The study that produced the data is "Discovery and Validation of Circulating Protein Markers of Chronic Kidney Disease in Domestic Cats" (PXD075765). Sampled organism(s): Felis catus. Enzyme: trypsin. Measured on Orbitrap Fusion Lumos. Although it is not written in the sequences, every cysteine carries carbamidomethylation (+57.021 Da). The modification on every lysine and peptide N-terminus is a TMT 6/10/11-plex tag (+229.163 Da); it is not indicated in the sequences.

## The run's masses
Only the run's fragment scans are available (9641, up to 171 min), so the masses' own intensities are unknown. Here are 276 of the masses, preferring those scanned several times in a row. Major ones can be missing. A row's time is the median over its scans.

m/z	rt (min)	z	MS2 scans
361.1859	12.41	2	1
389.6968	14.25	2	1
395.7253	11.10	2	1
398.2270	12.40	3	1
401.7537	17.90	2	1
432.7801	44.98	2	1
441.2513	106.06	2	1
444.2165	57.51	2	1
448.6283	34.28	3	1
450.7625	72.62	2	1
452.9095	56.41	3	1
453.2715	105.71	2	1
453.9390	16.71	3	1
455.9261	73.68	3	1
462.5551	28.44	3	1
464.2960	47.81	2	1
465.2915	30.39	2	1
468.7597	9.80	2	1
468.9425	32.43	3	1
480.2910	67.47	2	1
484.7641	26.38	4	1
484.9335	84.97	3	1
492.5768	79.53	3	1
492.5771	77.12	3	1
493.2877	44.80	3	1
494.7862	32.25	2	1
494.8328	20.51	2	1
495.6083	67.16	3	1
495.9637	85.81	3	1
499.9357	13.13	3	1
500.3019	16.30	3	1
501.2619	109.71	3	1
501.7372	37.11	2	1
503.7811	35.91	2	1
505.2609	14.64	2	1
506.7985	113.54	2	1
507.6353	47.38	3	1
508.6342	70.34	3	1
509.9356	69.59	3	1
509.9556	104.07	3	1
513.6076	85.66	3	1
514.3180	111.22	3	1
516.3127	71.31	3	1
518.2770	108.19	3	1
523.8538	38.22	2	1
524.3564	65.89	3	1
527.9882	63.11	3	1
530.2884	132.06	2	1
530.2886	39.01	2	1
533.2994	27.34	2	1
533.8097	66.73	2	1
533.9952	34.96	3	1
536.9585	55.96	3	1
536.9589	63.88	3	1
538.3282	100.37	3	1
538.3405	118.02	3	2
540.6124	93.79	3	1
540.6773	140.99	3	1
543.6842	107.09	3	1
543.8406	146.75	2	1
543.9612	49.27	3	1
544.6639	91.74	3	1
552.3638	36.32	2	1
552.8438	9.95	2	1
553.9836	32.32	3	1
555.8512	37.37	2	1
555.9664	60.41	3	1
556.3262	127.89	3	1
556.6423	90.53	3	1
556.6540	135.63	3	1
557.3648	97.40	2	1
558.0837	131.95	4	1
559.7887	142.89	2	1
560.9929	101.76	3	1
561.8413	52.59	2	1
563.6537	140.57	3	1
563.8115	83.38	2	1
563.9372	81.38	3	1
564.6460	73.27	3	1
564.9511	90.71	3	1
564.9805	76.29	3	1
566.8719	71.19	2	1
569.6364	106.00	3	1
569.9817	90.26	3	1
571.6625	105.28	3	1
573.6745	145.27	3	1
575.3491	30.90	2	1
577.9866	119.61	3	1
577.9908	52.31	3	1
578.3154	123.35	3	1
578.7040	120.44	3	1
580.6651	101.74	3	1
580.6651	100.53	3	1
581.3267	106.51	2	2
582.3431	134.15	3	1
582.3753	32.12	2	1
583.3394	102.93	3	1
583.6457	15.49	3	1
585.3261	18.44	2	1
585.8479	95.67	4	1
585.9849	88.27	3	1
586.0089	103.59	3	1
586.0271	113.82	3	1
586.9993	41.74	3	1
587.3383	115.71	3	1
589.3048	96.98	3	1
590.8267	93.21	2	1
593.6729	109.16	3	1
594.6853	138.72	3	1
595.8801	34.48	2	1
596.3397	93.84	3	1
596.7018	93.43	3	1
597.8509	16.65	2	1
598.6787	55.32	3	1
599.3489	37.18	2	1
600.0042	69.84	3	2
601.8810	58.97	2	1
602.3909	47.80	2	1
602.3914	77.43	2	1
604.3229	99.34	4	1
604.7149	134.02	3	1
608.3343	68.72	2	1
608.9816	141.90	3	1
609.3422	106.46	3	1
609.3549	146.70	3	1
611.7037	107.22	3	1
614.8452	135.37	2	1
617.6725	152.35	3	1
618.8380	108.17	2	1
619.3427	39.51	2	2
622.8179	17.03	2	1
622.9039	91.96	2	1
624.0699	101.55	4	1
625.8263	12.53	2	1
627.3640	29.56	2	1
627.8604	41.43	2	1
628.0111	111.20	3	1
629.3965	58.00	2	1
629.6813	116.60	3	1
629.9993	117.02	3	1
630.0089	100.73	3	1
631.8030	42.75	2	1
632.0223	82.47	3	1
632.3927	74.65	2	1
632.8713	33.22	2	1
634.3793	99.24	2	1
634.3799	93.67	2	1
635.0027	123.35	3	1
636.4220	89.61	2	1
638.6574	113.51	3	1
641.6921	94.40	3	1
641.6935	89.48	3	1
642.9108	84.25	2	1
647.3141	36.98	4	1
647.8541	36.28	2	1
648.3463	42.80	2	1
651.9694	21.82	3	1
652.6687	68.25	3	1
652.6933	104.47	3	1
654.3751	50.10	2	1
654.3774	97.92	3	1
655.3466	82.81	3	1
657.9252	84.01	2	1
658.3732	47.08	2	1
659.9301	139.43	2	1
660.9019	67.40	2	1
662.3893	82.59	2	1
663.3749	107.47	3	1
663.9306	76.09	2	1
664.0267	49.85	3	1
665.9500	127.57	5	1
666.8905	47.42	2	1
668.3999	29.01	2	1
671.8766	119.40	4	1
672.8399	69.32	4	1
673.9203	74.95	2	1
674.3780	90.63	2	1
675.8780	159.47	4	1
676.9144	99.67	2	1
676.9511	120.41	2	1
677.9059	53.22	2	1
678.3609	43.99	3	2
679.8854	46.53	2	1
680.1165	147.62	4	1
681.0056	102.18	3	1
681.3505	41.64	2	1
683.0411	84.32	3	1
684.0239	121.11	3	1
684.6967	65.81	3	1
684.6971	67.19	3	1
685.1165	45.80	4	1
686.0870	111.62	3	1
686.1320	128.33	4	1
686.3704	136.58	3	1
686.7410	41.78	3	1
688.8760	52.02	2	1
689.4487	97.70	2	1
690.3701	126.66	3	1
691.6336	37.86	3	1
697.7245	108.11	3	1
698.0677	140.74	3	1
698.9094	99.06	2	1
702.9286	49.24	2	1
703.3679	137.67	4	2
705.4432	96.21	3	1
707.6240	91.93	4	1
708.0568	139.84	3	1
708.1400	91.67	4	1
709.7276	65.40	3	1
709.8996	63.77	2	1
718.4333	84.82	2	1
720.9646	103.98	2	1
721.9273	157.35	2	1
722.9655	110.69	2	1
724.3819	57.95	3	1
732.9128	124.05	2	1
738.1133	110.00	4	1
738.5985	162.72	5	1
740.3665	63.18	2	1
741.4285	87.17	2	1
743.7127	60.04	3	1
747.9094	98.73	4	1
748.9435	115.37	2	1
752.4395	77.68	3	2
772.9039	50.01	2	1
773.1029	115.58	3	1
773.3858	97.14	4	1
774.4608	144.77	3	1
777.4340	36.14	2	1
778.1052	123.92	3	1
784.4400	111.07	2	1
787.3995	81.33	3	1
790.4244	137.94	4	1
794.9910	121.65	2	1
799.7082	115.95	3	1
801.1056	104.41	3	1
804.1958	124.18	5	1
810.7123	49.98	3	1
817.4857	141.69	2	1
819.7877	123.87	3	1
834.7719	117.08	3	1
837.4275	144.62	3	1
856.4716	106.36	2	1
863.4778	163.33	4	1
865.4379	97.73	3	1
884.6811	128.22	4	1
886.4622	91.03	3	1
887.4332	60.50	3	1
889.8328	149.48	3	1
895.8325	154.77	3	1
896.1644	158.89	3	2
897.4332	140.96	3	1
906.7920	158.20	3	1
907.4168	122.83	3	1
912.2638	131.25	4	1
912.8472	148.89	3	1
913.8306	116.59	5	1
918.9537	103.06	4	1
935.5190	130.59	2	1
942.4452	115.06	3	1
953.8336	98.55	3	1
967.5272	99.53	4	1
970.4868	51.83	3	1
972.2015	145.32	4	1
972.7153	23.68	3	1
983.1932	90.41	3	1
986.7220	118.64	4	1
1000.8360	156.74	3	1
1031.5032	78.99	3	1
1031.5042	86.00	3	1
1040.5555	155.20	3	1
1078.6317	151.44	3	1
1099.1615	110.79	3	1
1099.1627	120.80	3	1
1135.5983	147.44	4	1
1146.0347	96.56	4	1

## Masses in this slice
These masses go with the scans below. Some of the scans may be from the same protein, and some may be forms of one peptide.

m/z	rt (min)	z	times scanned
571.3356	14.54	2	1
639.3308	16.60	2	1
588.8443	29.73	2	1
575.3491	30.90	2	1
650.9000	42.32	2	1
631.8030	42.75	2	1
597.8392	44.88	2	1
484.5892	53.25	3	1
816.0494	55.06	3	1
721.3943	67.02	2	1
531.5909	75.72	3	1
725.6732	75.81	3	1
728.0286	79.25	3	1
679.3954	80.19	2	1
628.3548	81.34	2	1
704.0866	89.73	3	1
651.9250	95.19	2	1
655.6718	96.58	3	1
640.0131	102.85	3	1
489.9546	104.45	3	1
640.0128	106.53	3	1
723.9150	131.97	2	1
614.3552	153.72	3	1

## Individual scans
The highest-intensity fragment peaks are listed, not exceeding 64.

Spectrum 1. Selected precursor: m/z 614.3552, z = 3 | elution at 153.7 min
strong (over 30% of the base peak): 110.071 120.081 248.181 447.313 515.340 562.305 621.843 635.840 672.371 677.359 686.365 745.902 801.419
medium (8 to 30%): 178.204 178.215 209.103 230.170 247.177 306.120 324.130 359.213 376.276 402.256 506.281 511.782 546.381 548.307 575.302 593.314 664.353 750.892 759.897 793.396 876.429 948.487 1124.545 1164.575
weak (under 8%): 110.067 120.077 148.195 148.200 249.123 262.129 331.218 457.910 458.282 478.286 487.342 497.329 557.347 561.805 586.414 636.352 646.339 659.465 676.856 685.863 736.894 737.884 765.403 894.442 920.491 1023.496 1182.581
Labelled peaks: y1 (376.276); y2 (447.313); y3 (546.381); y4 (659.465); b2 (458.282); b3 (557.347); b4 (672.371); b5 (801.419); b6 (948.487); b8 (1182.581); b8-H2O (1164.575); a6 (920.491); F immonium (120.081); intact tag (230.170)
Suggested sequence: IDVDEFFSLVAK (0.99)
From: Parvalbumin alpha (PVALB, P80079)

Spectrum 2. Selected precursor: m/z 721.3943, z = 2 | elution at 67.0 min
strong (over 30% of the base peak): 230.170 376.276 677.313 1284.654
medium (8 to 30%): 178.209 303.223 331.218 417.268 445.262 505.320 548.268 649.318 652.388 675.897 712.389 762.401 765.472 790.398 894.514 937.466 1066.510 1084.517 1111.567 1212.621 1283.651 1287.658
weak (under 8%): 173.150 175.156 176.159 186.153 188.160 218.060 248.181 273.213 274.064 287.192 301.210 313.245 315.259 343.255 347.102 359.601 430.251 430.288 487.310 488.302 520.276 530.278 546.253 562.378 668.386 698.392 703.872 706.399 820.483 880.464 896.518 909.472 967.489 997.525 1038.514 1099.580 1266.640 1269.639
Labelled peaks: nothing assigned
Suggested sequence: not identified

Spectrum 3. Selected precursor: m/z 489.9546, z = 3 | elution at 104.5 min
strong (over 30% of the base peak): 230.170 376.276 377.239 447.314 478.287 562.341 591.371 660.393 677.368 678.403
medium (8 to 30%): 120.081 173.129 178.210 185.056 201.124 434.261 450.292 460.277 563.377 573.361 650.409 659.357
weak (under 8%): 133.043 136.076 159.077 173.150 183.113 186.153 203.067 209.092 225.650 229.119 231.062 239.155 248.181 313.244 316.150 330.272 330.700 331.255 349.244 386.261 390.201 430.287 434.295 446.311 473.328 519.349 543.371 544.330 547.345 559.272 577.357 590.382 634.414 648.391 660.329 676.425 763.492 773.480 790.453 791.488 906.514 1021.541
Labelled peaks: nothing assigned
Suggested sequence: not identified

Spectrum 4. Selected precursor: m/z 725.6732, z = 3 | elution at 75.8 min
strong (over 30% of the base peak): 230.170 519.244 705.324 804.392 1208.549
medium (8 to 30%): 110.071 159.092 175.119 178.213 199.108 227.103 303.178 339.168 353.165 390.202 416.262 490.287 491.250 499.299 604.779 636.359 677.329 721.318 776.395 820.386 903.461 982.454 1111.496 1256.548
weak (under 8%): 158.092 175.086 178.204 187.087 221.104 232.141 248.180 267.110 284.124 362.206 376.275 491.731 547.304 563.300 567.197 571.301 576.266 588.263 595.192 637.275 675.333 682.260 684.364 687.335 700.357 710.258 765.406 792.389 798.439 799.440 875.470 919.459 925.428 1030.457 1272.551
Labelled peaks: y1 (175.119); y2 (232.141); y3 (303.178); y4 (416.262); y5 (563.300); y6 (700.357); y11 (1272.551); b1 (390.202); b2 (519.244); b3 (705.324); b4 (804.392); b5 (903.461); y1-NH3 (158.092); y5-CH4SO (499.299); y6-CH4SO (636.359); y7-CH4SO (765.406); y8-CH4SO (925.428); y9-CH4SO (982.454); y10-CH4SO (1111.496); y11-CH4SO (1208.549); a1 (362.206); a2 (491.250); a3 (677.329); a4 (776.395); a5 (875.470); PE-CO internal (199.108); PE internal (227.103); EH internal (267.110); PEG internal (284.124); PEGCEH internal (710.258); H immonium (110.071); W immonium (159.092); intact tag (230.170)
Suggested sequence: CEWVVPEGCEHM[+15.9949]LAGR (0.85) or CEWVVP[+15.9949]EGCEHMLAGR (0.10)
From: Sushi domain-containing protein (A0ABI7W889)

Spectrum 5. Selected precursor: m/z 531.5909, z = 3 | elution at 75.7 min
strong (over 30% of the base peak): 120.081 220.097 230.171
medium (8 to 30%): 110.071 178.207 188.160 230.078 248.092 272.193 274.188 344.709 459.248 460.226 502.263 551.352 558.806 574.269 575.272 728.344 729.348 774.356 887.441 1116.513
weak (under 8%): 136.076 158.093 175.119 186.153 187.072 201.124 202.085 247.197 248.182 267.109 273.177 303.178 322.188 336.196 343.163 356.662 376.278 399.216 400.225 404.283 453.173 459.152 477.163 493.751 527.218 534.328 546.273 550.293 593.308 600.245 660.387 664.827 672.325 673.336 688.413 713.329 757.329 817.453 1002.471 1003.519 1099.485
Labelled peaks: nothing assigned
Suggested sequence: no reliable match

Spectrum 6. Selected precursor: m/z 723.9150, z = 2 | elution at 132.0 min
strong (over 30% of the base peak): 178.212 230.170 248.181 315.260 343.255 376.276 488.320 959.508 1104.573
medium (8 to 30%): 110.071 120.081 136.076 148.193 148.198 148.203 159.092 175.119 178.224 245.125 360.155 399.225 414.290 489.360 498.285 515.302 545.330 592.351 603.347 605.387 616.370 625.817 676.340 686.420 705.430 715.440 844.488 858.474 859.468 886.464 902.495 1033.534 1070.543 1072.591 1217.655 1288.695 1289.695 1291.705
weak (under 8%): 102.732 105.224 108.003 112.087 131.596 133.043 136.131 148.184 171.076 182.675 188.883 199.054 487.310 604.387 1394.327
Labelled peaks: y1 (175.119); y4 (488.320); y5 (603.347); y8 (902.495); y9 (1033.534); y10 (1104.573); b1 (343.255); b2 (414.290); b3 (545.330); b4 (616.370); b5 (715.440); b6 (844.488); b7 (959.508); b8 (1072.591); y2-NH3 (245.125); a1 (315.260); R-NH3 immonium (112.087); intact tag (230.170)
Suggested sequence: LAMAVEDIISR (0.99)
From: MACPF domain-containing protein (C8A, A0ABI8A625)

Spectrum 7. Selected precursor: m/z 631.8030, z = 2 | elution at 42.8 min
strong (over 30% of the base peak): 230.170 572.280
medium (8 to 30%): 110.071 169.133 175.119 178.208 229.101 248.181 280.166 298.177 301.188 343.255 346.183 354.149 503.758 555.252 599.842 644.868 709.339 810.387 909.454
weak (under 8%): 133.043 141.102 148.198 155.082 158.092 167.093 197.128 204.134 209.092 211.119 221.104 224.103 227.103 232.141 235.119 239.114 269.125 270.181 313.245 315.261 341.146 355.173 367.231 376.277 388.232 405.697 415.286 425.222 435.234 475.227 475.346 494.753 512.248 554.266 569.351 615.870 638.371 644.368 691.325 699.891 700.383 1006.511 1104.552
Labelled peaks: nothing assigned
Suggested sequence: no confident match

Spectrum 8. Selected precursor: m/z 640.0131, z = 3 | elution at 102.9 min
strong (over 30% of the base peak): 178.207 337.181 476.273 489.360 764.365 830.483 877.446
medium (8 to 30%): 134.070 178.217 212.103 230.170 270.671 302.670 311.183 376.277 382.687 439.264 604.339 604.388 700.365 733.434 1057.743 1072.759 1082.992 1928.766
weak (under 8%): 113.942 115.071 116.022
Labelled peaks: y1 (376.277); y2 (489.360); y3 (604.388); y4 (733.434); y5 (830.483); b2 (476.273); b3 (604.339); b4 (764.365); b5 (877.446); b4-CH4SO (700.365); PN internal (212.103); intact tag (230.170)
Suggested sequence: VM[+15.9949]QCLPNPEDLK (0.99)
From: Sushi domain-containing protein (A0ABI7W889)

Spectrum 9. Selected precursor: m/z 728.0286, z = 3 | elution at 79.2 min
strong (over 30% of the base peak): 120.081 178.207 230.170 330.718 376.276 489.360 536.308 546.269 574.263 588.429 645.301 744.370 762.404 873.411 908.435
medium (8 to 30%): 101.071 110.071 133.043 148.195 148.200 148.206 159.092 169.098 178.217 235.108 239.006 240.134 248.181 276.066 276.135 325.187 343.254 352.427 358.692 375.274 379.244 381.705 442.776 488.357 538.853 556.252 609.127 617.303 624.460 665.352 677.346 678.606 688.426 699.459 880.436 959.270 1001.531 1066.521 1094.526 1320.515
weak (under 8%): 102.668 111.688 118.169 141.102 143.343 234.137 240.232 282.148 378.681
Labelled peaks: y1 (376.276); y2 (536.308); y3 (665.352); y4 (762.404); y4^2 (381.705); y7 (1001.531); b1 (343.254); b4 (677.346); b7 (908.435); b8 (1094.526); y12-H2O^2 (744.370); a7 (880.436); a8 (1066.521); PAA internal (240.134); C(cam) immonium (133.043); W immonium (159.092); intact tag (230.170)
Suggested sequence: LSCSSSGWSPAAPQ[+0.9840]CK (0.99)
From: Sushi domain-containing protein (A0ABI7W889)

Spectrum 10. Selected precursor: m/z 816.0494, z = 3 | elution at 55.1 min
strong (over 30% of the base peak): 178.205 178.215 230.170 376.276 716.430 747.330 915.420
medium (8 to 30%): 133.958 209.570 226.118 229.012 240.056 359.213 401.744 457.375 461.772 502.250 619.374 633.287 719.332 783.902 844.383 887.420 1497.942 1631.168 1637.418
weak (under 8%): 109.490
Labelled peaks: y1 (376.276); y3 (619.374); y4 (716.430); b1 (359.213); b3 (633.287); b4 (747.330); b5 (844.383); b6 (915.420); a4 (719.332); a6 (887.420); PQ internal (226.118); intact tag (230.170)
Suggested sequence: ECNNPAPQN[+0.9840]GGNSCPGWK (0.70) or ECNNPAPQNGGN[+0.9840]SCPGWK (0.15) or other (0.15)
From: MACPF domain-containing protein (C8A, A0ABI8A625)

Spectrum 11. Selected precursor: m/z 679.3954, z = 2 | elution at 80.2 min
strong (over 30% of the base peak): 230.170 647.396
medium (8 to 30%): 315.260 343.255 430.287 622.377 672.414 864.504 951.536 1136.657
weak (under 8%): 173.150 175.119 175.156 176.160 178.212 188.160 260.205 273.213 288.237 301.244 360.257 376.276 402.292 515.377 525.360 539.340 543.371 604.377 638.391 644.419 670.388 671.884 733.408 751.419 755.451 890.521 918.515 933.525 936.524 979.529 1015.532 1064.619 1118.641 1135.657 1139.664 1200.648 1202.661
Labelled peaks: y1 (376.276); y2 (539.340); y6 (1015.532); b1 (343.255); b2 (430.287); b3 (543.371); b4 (672.414); y3-CH4SO (622.377); y4-CH4SO (751.419); y5-CH4SO (864.504); y6-CH4SO (951.536); b3-H2O (525.360); b5-CH4SO (755.451); b6-CH4SO (918.515); a1 (315.260); a2 (402.292); a3 (515.377); a4 (644.419); p-CH4SO^2 (647.396); p-H2O^2 (670.388); intact tag (230.170)
Suggested sequence: ISLEM[+15.9949]YK (0.99)
From: Sushi domain-containing protein (A0ABI7W889)

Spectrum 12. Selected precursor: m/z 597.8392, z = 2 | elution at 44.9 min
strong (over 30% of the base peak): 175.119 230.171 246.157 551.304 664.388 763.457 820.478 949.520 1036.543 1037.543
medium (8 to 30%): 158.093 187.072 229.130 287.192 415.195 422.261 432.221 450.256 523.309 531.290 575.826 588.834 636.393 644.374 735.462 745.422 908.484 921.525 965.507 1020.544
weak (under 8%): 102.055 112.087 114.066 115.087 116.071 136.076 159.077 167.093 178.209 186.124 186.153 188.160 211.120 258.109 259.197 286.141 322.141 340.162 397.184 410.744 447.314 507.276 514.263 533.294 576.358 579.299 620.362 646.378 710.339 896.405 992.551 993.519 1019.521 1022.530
Labelled peaks: y1 (175.119); y2 (246.157); y4 (432.221); y5 (531.290); y6 (644.374); y7 (745.422); y8 (908.484); b1 (287.192); b2 (450.256); b3 (551.304); b4 (664.388); b5 (763.457); b6 (820.478); b7 (949.520); y1-NH3 (158.093); y2-NH3 (229.130); y4-NH3 (415.195); y5-NH3 (514.263); b3-H2O (533.294); b4-H2O (646.378); a1 (259.197); a2 (422.261); a3 (523.309); a4 (636.393); a5 (735.462); a7 (921.525); p-H2O^2 (588.834); GE-CO internal (159.077); GE internal (187.072); GEA internal (258.109); VGE internal (286.141); E immonium (102.055); R-NH3 immonium (112.087); Y immonium (136.076); intact tag (230.171)
Suggested sequence: GYTLVGEAR (0.99)
From: Sushi domain-containing protein (A0ABI7W889)

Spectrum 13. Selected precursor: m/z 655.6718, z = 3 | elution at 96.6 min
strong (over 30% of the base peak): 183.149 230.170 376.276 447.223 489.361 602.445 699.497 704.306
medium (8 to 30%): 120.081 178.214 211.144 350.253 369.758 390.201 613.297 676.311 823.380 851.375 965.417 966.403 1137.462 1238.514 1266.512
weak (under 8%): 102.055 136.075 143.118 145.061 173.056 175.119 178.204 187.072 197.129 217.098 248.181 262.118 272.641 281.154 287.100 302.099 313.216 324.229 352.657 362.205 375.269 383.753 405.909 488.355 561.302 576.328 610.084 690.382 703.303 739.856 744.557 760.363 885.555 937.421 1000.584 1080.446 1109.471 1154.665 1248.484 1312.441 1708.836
Labelled peaks: y1 (376.276); y2 (489.361); y3 (602.445); y4 (699.497); y4^2 (350.253); y6 (885.555); y7 (1000.584); b1 (390.201); b2 (447.223); b4 (704.306); b5 (851.375); b6 (965.417); b7 (1080.446); b8 (1137.462); b9 (1266.512); a1 (362.205); a4 (676.311); a5 (823.380); a6 (937.421); a8 (1109.471); a9 (1238.514); N[+0.9840]G-CO internal (145.061); N[+0.9840]G internal (173.056); PI-CO internal (183.149); GE internal (187.072); PI internal (211.144); FN internal (262.118); NN[+0.9840]G internal (287.100); N[+0.9840]GE internal (302.099); PIL internal (324.229); E immonium (102.055); F immonium (120.081); intact tag (230.170)
Suggested sequence: CGPCFNN[+0.9840]GEPILK (0.98)
From: MACPF domain-containing protein (C8A, A0ABI8A625)

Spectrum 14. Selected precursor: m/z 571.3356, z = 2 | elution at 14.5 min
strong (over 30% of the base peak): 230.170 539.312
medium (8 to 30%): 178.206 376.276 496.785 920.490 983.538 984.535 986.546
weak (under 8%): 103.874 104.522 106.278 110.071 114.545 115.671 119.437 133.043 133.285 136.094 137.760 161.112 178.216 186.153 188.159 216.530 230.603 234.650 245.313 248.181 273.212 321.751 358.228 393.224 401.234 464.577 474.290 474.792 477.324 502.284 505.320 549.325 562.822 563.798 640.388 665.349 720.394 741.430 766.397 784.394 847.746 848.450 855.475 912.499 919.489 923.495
Labelled peaks: y1 (376.276); y2 (477.324); y3 (640.388); y4 (741.430); y6 (855.475); b3 (401.234); b4 (502.284); b5 (665.349); b6 (766.397); a4 (474.290); p-NH3^2 (562.822); intact tag (230.170)
Suggested sequence: GGGTYTK (0.98)
From: Sushi, von Willebrand factor type A, EGF and pentraxin domain containing 1 (SVEP1, A0ABI7WKB1)

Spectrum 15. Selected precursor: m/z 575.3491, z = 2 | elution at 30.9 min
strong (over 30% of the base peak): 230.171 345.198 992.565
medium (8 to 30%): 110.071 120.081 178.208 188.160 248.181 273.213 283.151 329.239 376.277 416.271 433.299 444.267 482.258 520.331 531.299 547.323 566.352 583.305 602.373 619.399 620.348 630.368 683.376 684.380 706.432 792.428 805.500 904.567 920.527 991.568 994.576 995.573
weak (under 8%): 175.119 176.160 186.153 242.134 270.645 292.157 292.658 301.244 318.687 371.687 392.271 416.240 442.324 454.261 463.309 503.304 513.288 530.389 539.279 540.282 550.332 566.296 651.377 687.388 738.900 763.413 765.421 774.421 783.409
Labelled peaks: y1 (376.277); y2 (463.309); y3 (520.331); y4 (619.399); y5 (706.432); y6 (805.500); b1 (345.198); b2 (444.267); b3 (531.299); b4 (630.368); b5 (687.388); b6 (774.421); y4-NH3 (602.373); b3-H2O (513.288); a2 (416.271); a3 (503.304); intact tag (230.171)
Suggested sequence: DVSVGSK (0.99)
From: Ig-like domain-containing protein (VPREB3, A0ABI7ZXT2)

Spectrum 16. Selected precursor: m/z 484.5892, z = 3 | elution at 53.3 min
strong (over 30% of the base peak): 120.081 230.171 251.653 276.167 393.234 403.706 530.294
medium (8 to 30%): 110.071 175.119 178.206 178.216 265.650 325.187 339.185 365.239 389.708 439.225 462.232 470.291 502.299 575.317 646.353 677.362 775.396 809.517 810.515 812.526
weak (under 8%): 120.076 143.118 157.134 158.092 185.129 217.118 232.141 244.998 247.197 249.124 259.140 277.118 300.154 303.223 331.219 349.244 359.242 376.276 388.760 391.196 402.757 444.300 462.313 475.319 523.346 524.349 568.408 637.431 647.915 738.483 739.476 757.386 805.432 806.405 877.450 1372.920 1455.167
Labelled peaks: y1 (175.119); y2 (276.167); y3 (391.196); y4 (462.232); y5 (575.317); y6 (646.353); y7 (775.396); b1 (393.234); b2 (530.294); b2^2 (265.650); b3 (677.362); b3^2 (339.185); b4 (806.405); b4^2 (403.706); b5 (877.450); b5^2 (439.225); y1-NH3 (158.092); y2-NH3 (259.140); y7-H2O (757.386); a1 (365.239); a2 (502.299); AL-CO internal (157.134); AL internal (185.129); FE-CO internal (249.124); FE internal (277.118); LAD internal (300.154); H immonium (110.071); F immonium (120.081); intact tag (230.171)
Suggested sequence: YHFEALADTR (0.99)
From: MACPF domain-containing protein (C8A, A0ABI8A625)

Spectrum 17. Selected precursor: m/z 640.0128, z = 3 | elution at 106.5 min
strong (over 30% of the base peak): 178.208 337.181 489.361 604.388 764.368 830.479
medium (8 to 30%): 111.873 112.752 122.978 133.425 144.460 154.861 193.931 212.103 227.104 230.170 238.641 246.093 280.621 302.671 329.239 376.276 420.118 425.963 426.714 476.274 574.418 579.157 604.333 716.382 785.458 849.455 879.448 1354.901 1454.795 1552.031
Same precursor as scan 8, but 4 min later. Shared peaks include that scan's b2, b3, b4, y1, y2, y3 and y5.
Labelled peaks: y1 (376.276); y2 (489.361); y3 (604.388); y5 (830.479); b1 (329.239); b2 (476.274); b3 (604.333); b4 (764.368); intact tag (230.170)
Suggested sequence: VM[+15.9949]QCLPNPEDLK (0.99)
From: Sushi domain-containing protein (A0ABI7W889)

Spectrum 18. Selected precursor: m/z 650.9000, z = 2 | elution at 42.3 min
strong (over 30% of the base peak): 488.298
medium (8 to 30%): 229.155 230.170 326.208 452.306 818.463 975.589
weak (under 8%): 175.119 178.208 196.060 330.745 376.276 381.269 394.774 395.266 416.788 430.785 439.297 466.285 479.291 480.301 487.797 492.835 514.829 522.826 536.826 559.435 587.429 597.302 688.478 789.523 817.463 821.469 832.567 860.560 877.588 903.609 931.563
Labelled peaks: y2 (229.155); y3 (326.208); b1 (587.429); b2 (688.478); b3 (789.523); b4 (860.560); b4^2 (430.785); b5 (975.589); b5^2 (488.298); b6^2 (536.826); b5-H2O^2 (479.291); a1 (559.435); a4 (832.567); intact tag (230.170)
Suggested sequence: KTTADPPL (0.98)
From: Sushi domain-containing protein (A0ABI7W889)

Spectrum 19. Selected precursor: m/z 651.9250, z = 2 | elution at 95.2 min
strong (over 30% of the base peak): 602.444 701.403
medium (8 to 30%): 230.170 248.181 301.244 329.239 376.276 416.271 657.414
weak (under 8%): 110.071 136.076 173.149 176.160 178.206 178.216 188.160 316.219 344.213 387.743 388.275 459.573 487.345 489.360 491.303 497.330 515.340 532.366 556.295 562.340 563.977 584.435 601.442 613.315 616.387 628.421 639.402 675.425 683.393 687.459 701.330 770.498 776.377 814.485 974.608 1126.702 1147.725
Labelled peaks: y1 (376.276); y2 (489.360); y3 (602.444); y7 (974.608); b1 (329.239); b2 (416.271); b5 (701.403); b6 (814.485); y3-H2O (584.435); b5-H2O (683.393); a1 (301.244); a2 (388.275); intact tag (230.170)
Suggested sequence: VSDVALLK (0.30) or VSVDALLK (0.25) or other (0.45)
From: SAP domain-containing protein (MYOCD, A0ABI7ZY90), if the peptide is right

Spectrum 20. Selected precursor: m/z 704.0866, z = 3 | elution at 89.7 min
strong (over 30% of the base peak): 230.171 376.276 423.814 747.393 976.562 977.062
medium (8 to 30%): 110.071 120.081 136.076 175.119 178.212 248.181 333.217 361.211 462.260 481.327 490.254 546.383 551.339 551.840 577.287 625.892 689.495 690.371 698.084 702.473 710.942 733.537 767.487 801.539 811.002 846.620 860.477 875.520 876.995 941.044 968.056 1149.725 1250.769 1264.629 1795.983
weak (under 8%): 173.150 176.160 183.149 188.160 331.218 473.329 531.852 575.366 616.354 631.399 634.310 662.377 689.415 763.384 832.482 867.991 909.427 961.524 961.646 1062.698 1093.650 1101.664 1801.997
Labelled peaks: y1 (376.276); y2 (733.537); y3 (846.620); y3^2 (423.814); y4 (961.646); y4^2 (481.327); y5 (1062.698); y5^2 (531.852); y6 (1149.725); y6^2 (575.366); y7 (1250.769); y7^2 (625.892); y9^2 (710.942); y10^2 (767.487); y11^2 (811.002); y12^2 (875.520); b1 (361.211); b2 (490.254); b3 (577.287); b4 (690.371); b5 (747.393); b6 (860.477); b7 (961.524); b10 (1264.629); b12^2 (867.991); a1 (333.217); a2 (462.260); a4 (662.377); a6 (832.482); p-H2O^3 (698.084); intact tag (230.171)
Suggested sequence: MESLGITSTDIKK (0.99)
From: MACPF domain-containing protein (C8A, A0ABI8A625)

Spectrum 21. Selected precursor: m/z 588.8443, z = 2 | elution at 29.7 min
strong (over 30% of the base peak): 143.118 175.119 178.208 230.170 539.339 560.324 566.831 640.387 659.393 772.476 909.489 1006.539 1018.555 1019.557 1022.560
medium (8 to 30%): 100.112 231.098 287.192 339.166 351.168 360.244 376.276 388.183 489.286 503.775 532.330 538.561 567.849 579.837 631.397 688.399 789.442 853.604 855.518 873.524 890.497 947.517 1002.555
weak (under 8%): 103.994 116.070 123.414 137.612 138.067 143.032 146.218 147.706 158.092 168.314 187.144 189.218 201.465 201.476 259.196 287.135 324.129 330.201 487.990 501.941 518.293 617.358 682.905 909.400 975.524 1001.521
Labelled peaks: y1 (175.119); y4 (518.293); y5 (617.358); y6 (688.399); y7 (789.442); y8 (890.497); b1 (287.192); b3 (489.286); b4 (560.324); b5 (659.393); b6 (772.476); b7 (873.524); y1-NH3 (158.092); y2-NH3 (287.135); y3-NH3 (388.183); b7-H2O (855.518); a1 (259.196); a2 (360.244); a4 (532.330); a5 (631.397); p-H2O^2 (579.837); intact tag (230.170)
Suggested sequence: GTTAVLTER (0.99)
From: Proteasome subunit beta (PSMB7, A0ABI7Z326)

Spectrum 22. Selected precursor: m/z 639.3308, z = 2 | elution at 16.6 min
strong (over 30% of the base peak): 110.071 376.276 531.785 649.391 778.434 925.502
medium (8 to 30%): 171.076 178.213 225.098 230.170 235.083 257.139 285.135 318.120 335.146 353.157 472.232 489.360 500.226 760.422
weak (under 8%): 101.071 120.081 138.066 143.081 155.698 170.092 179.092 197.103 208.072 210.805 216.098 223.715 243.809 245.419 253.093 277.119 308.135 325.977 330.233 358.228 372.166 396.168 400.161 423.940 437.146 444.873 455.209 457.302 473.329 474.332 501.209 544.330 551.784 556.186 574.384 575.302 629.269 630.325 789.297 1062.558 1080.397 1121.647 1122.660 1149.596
Labelled peaks: nothing assigned
Suggested sequence: no confident match

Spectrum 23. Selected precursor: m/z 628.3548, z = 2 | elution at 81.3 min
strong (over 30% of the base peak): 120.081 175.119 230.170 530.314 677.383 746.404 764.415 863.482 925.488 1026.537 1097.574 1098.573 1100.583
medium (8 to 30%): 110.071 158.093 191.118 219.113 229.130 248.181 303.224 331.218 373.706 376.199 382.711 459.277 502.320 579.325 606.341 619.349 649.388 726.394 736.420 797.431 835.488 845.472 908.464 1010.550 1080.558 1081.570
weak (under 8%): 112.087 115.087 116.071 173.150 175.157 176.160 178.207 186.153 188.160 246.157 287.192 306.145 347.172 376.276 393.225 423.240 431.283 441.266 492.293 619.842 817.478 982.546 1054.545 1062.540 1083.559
Labelled peaks: y1 (175.119); y2 (246.157); y3 (393.225); y4 (492.293); y5 (579.325); y6 (726.394); y7 (797.431); y8 (925.488); b1 (331.218); b2 (459.277); b3 (530.314); b4 (677.383); b5 (764.415); b6 (863.482); b7 (1010.550); y1-NH3 (158.093); y2-NH3 (229.130); y3-NH3 (376.199); y8-NH3 (908.464); b2-H2O (441.266); b5-H2O (746.404); b6-H2O (845.472); a1 (303.224); a2 (431.283); a3 (502.320); a4 (649.388); a5 (736.420); a6 (835.488); p-H2O^2 (619.349); p-NH3^2 (619.842); AF-CO internal (191.118); AF internal (219.113); AFS internal (306.145); QAF internal (347.172); R-NH3 immonium (112.087); F immonium (120.081); intact tag (230.170)
Suggested sequence: TQAFSVFAR (0.99)
From: Sushi domain-containing protein (A0ABI7W889)

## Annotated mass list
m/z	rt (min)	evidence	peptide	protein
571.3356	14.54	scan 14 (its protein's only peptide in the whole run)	GGGTYTK	SVEP1 (rests on one peptide)
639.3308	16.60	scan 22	no label	-
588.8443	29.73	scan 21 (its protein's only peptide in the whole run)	GTTAVLTER	PSMB7 (rests on one peptide)
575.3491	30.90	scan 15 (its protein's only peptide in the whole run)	DVSVGSK	VPREB3 (rests on one peptide)
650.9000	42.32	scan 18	KTTADPPL	Sushi domain-containing protein (A0ABI7W889)
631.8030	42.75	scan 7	no label	-
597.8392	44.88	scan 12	GYTLVGEAR	Sushi domain-containing protein (A0ABI7W889)
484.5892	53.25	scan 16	YHFEALADTR	C8A
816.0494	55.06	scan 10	ECNNPAPQN[+0.9840]GGNSCPGWK (uncertain)	C8A
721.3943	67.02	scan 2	no label	-
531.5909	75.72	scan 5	no label	-
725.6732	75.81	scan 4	CEWVVPEGCEHM[+15.9949]LAGR (site uncertain)	Sushi domain-containing protein (A0ABI7W889)
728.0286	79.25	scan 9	LSCSSSGWSPAAPQ[+0.9840]CK	Sushi domain-containing protein (A0ABI7W889)
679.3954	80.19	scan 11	ISLEM[+15.9949]YK	Sushi domain-containing protein (A0ABI7W889)
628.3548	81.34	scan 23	TQAFSVFAR	Sushi domain-containing protein (A0ABI7W889)
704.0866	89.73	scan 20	MESLGITSTDIKK	C8A
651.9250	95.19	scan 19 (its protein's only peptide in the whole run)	VSDVALLK (only a guess)	MYOCD, if the peptide is right (rests on one peptide)
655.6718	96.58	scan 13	CGPCFNN[+0.9840]GEPILK	C8A
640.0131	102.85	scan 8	VM[+15.9949]QCLPNPEDLK	Sushi domain-containing protein (A0ABI7W889)
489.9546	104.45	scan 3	no label	-
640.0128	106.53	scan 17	VM[+15.9949]QCLPNPEDLK	Sushi domain-containing protein (A0ABI7W889)
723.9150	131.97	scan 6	LAMAVEDIISR	C8A
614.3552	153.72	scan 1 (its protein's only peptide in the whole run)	IDVDEFFSLVAK	PVALB (rests on one peptide)

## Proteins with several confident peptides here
- Scans 4, 8, 9, 11, 12, 17, 18 and 23: 7 peptides of Sushi domain-containing protein (A0ABI7W889). These scans cover residues 44-52, 62-86, 143-158, 160-178 and 195-202 of its 202 residues.
- Scans 6, 10, 13, 16 and 20: 5 peptides of MACPF domain-containing protein (C8A, A0ABI8A625). These scans cover residues 218-227, 366-378, 418-428, 505-517 and 567-584 of its 590 residues.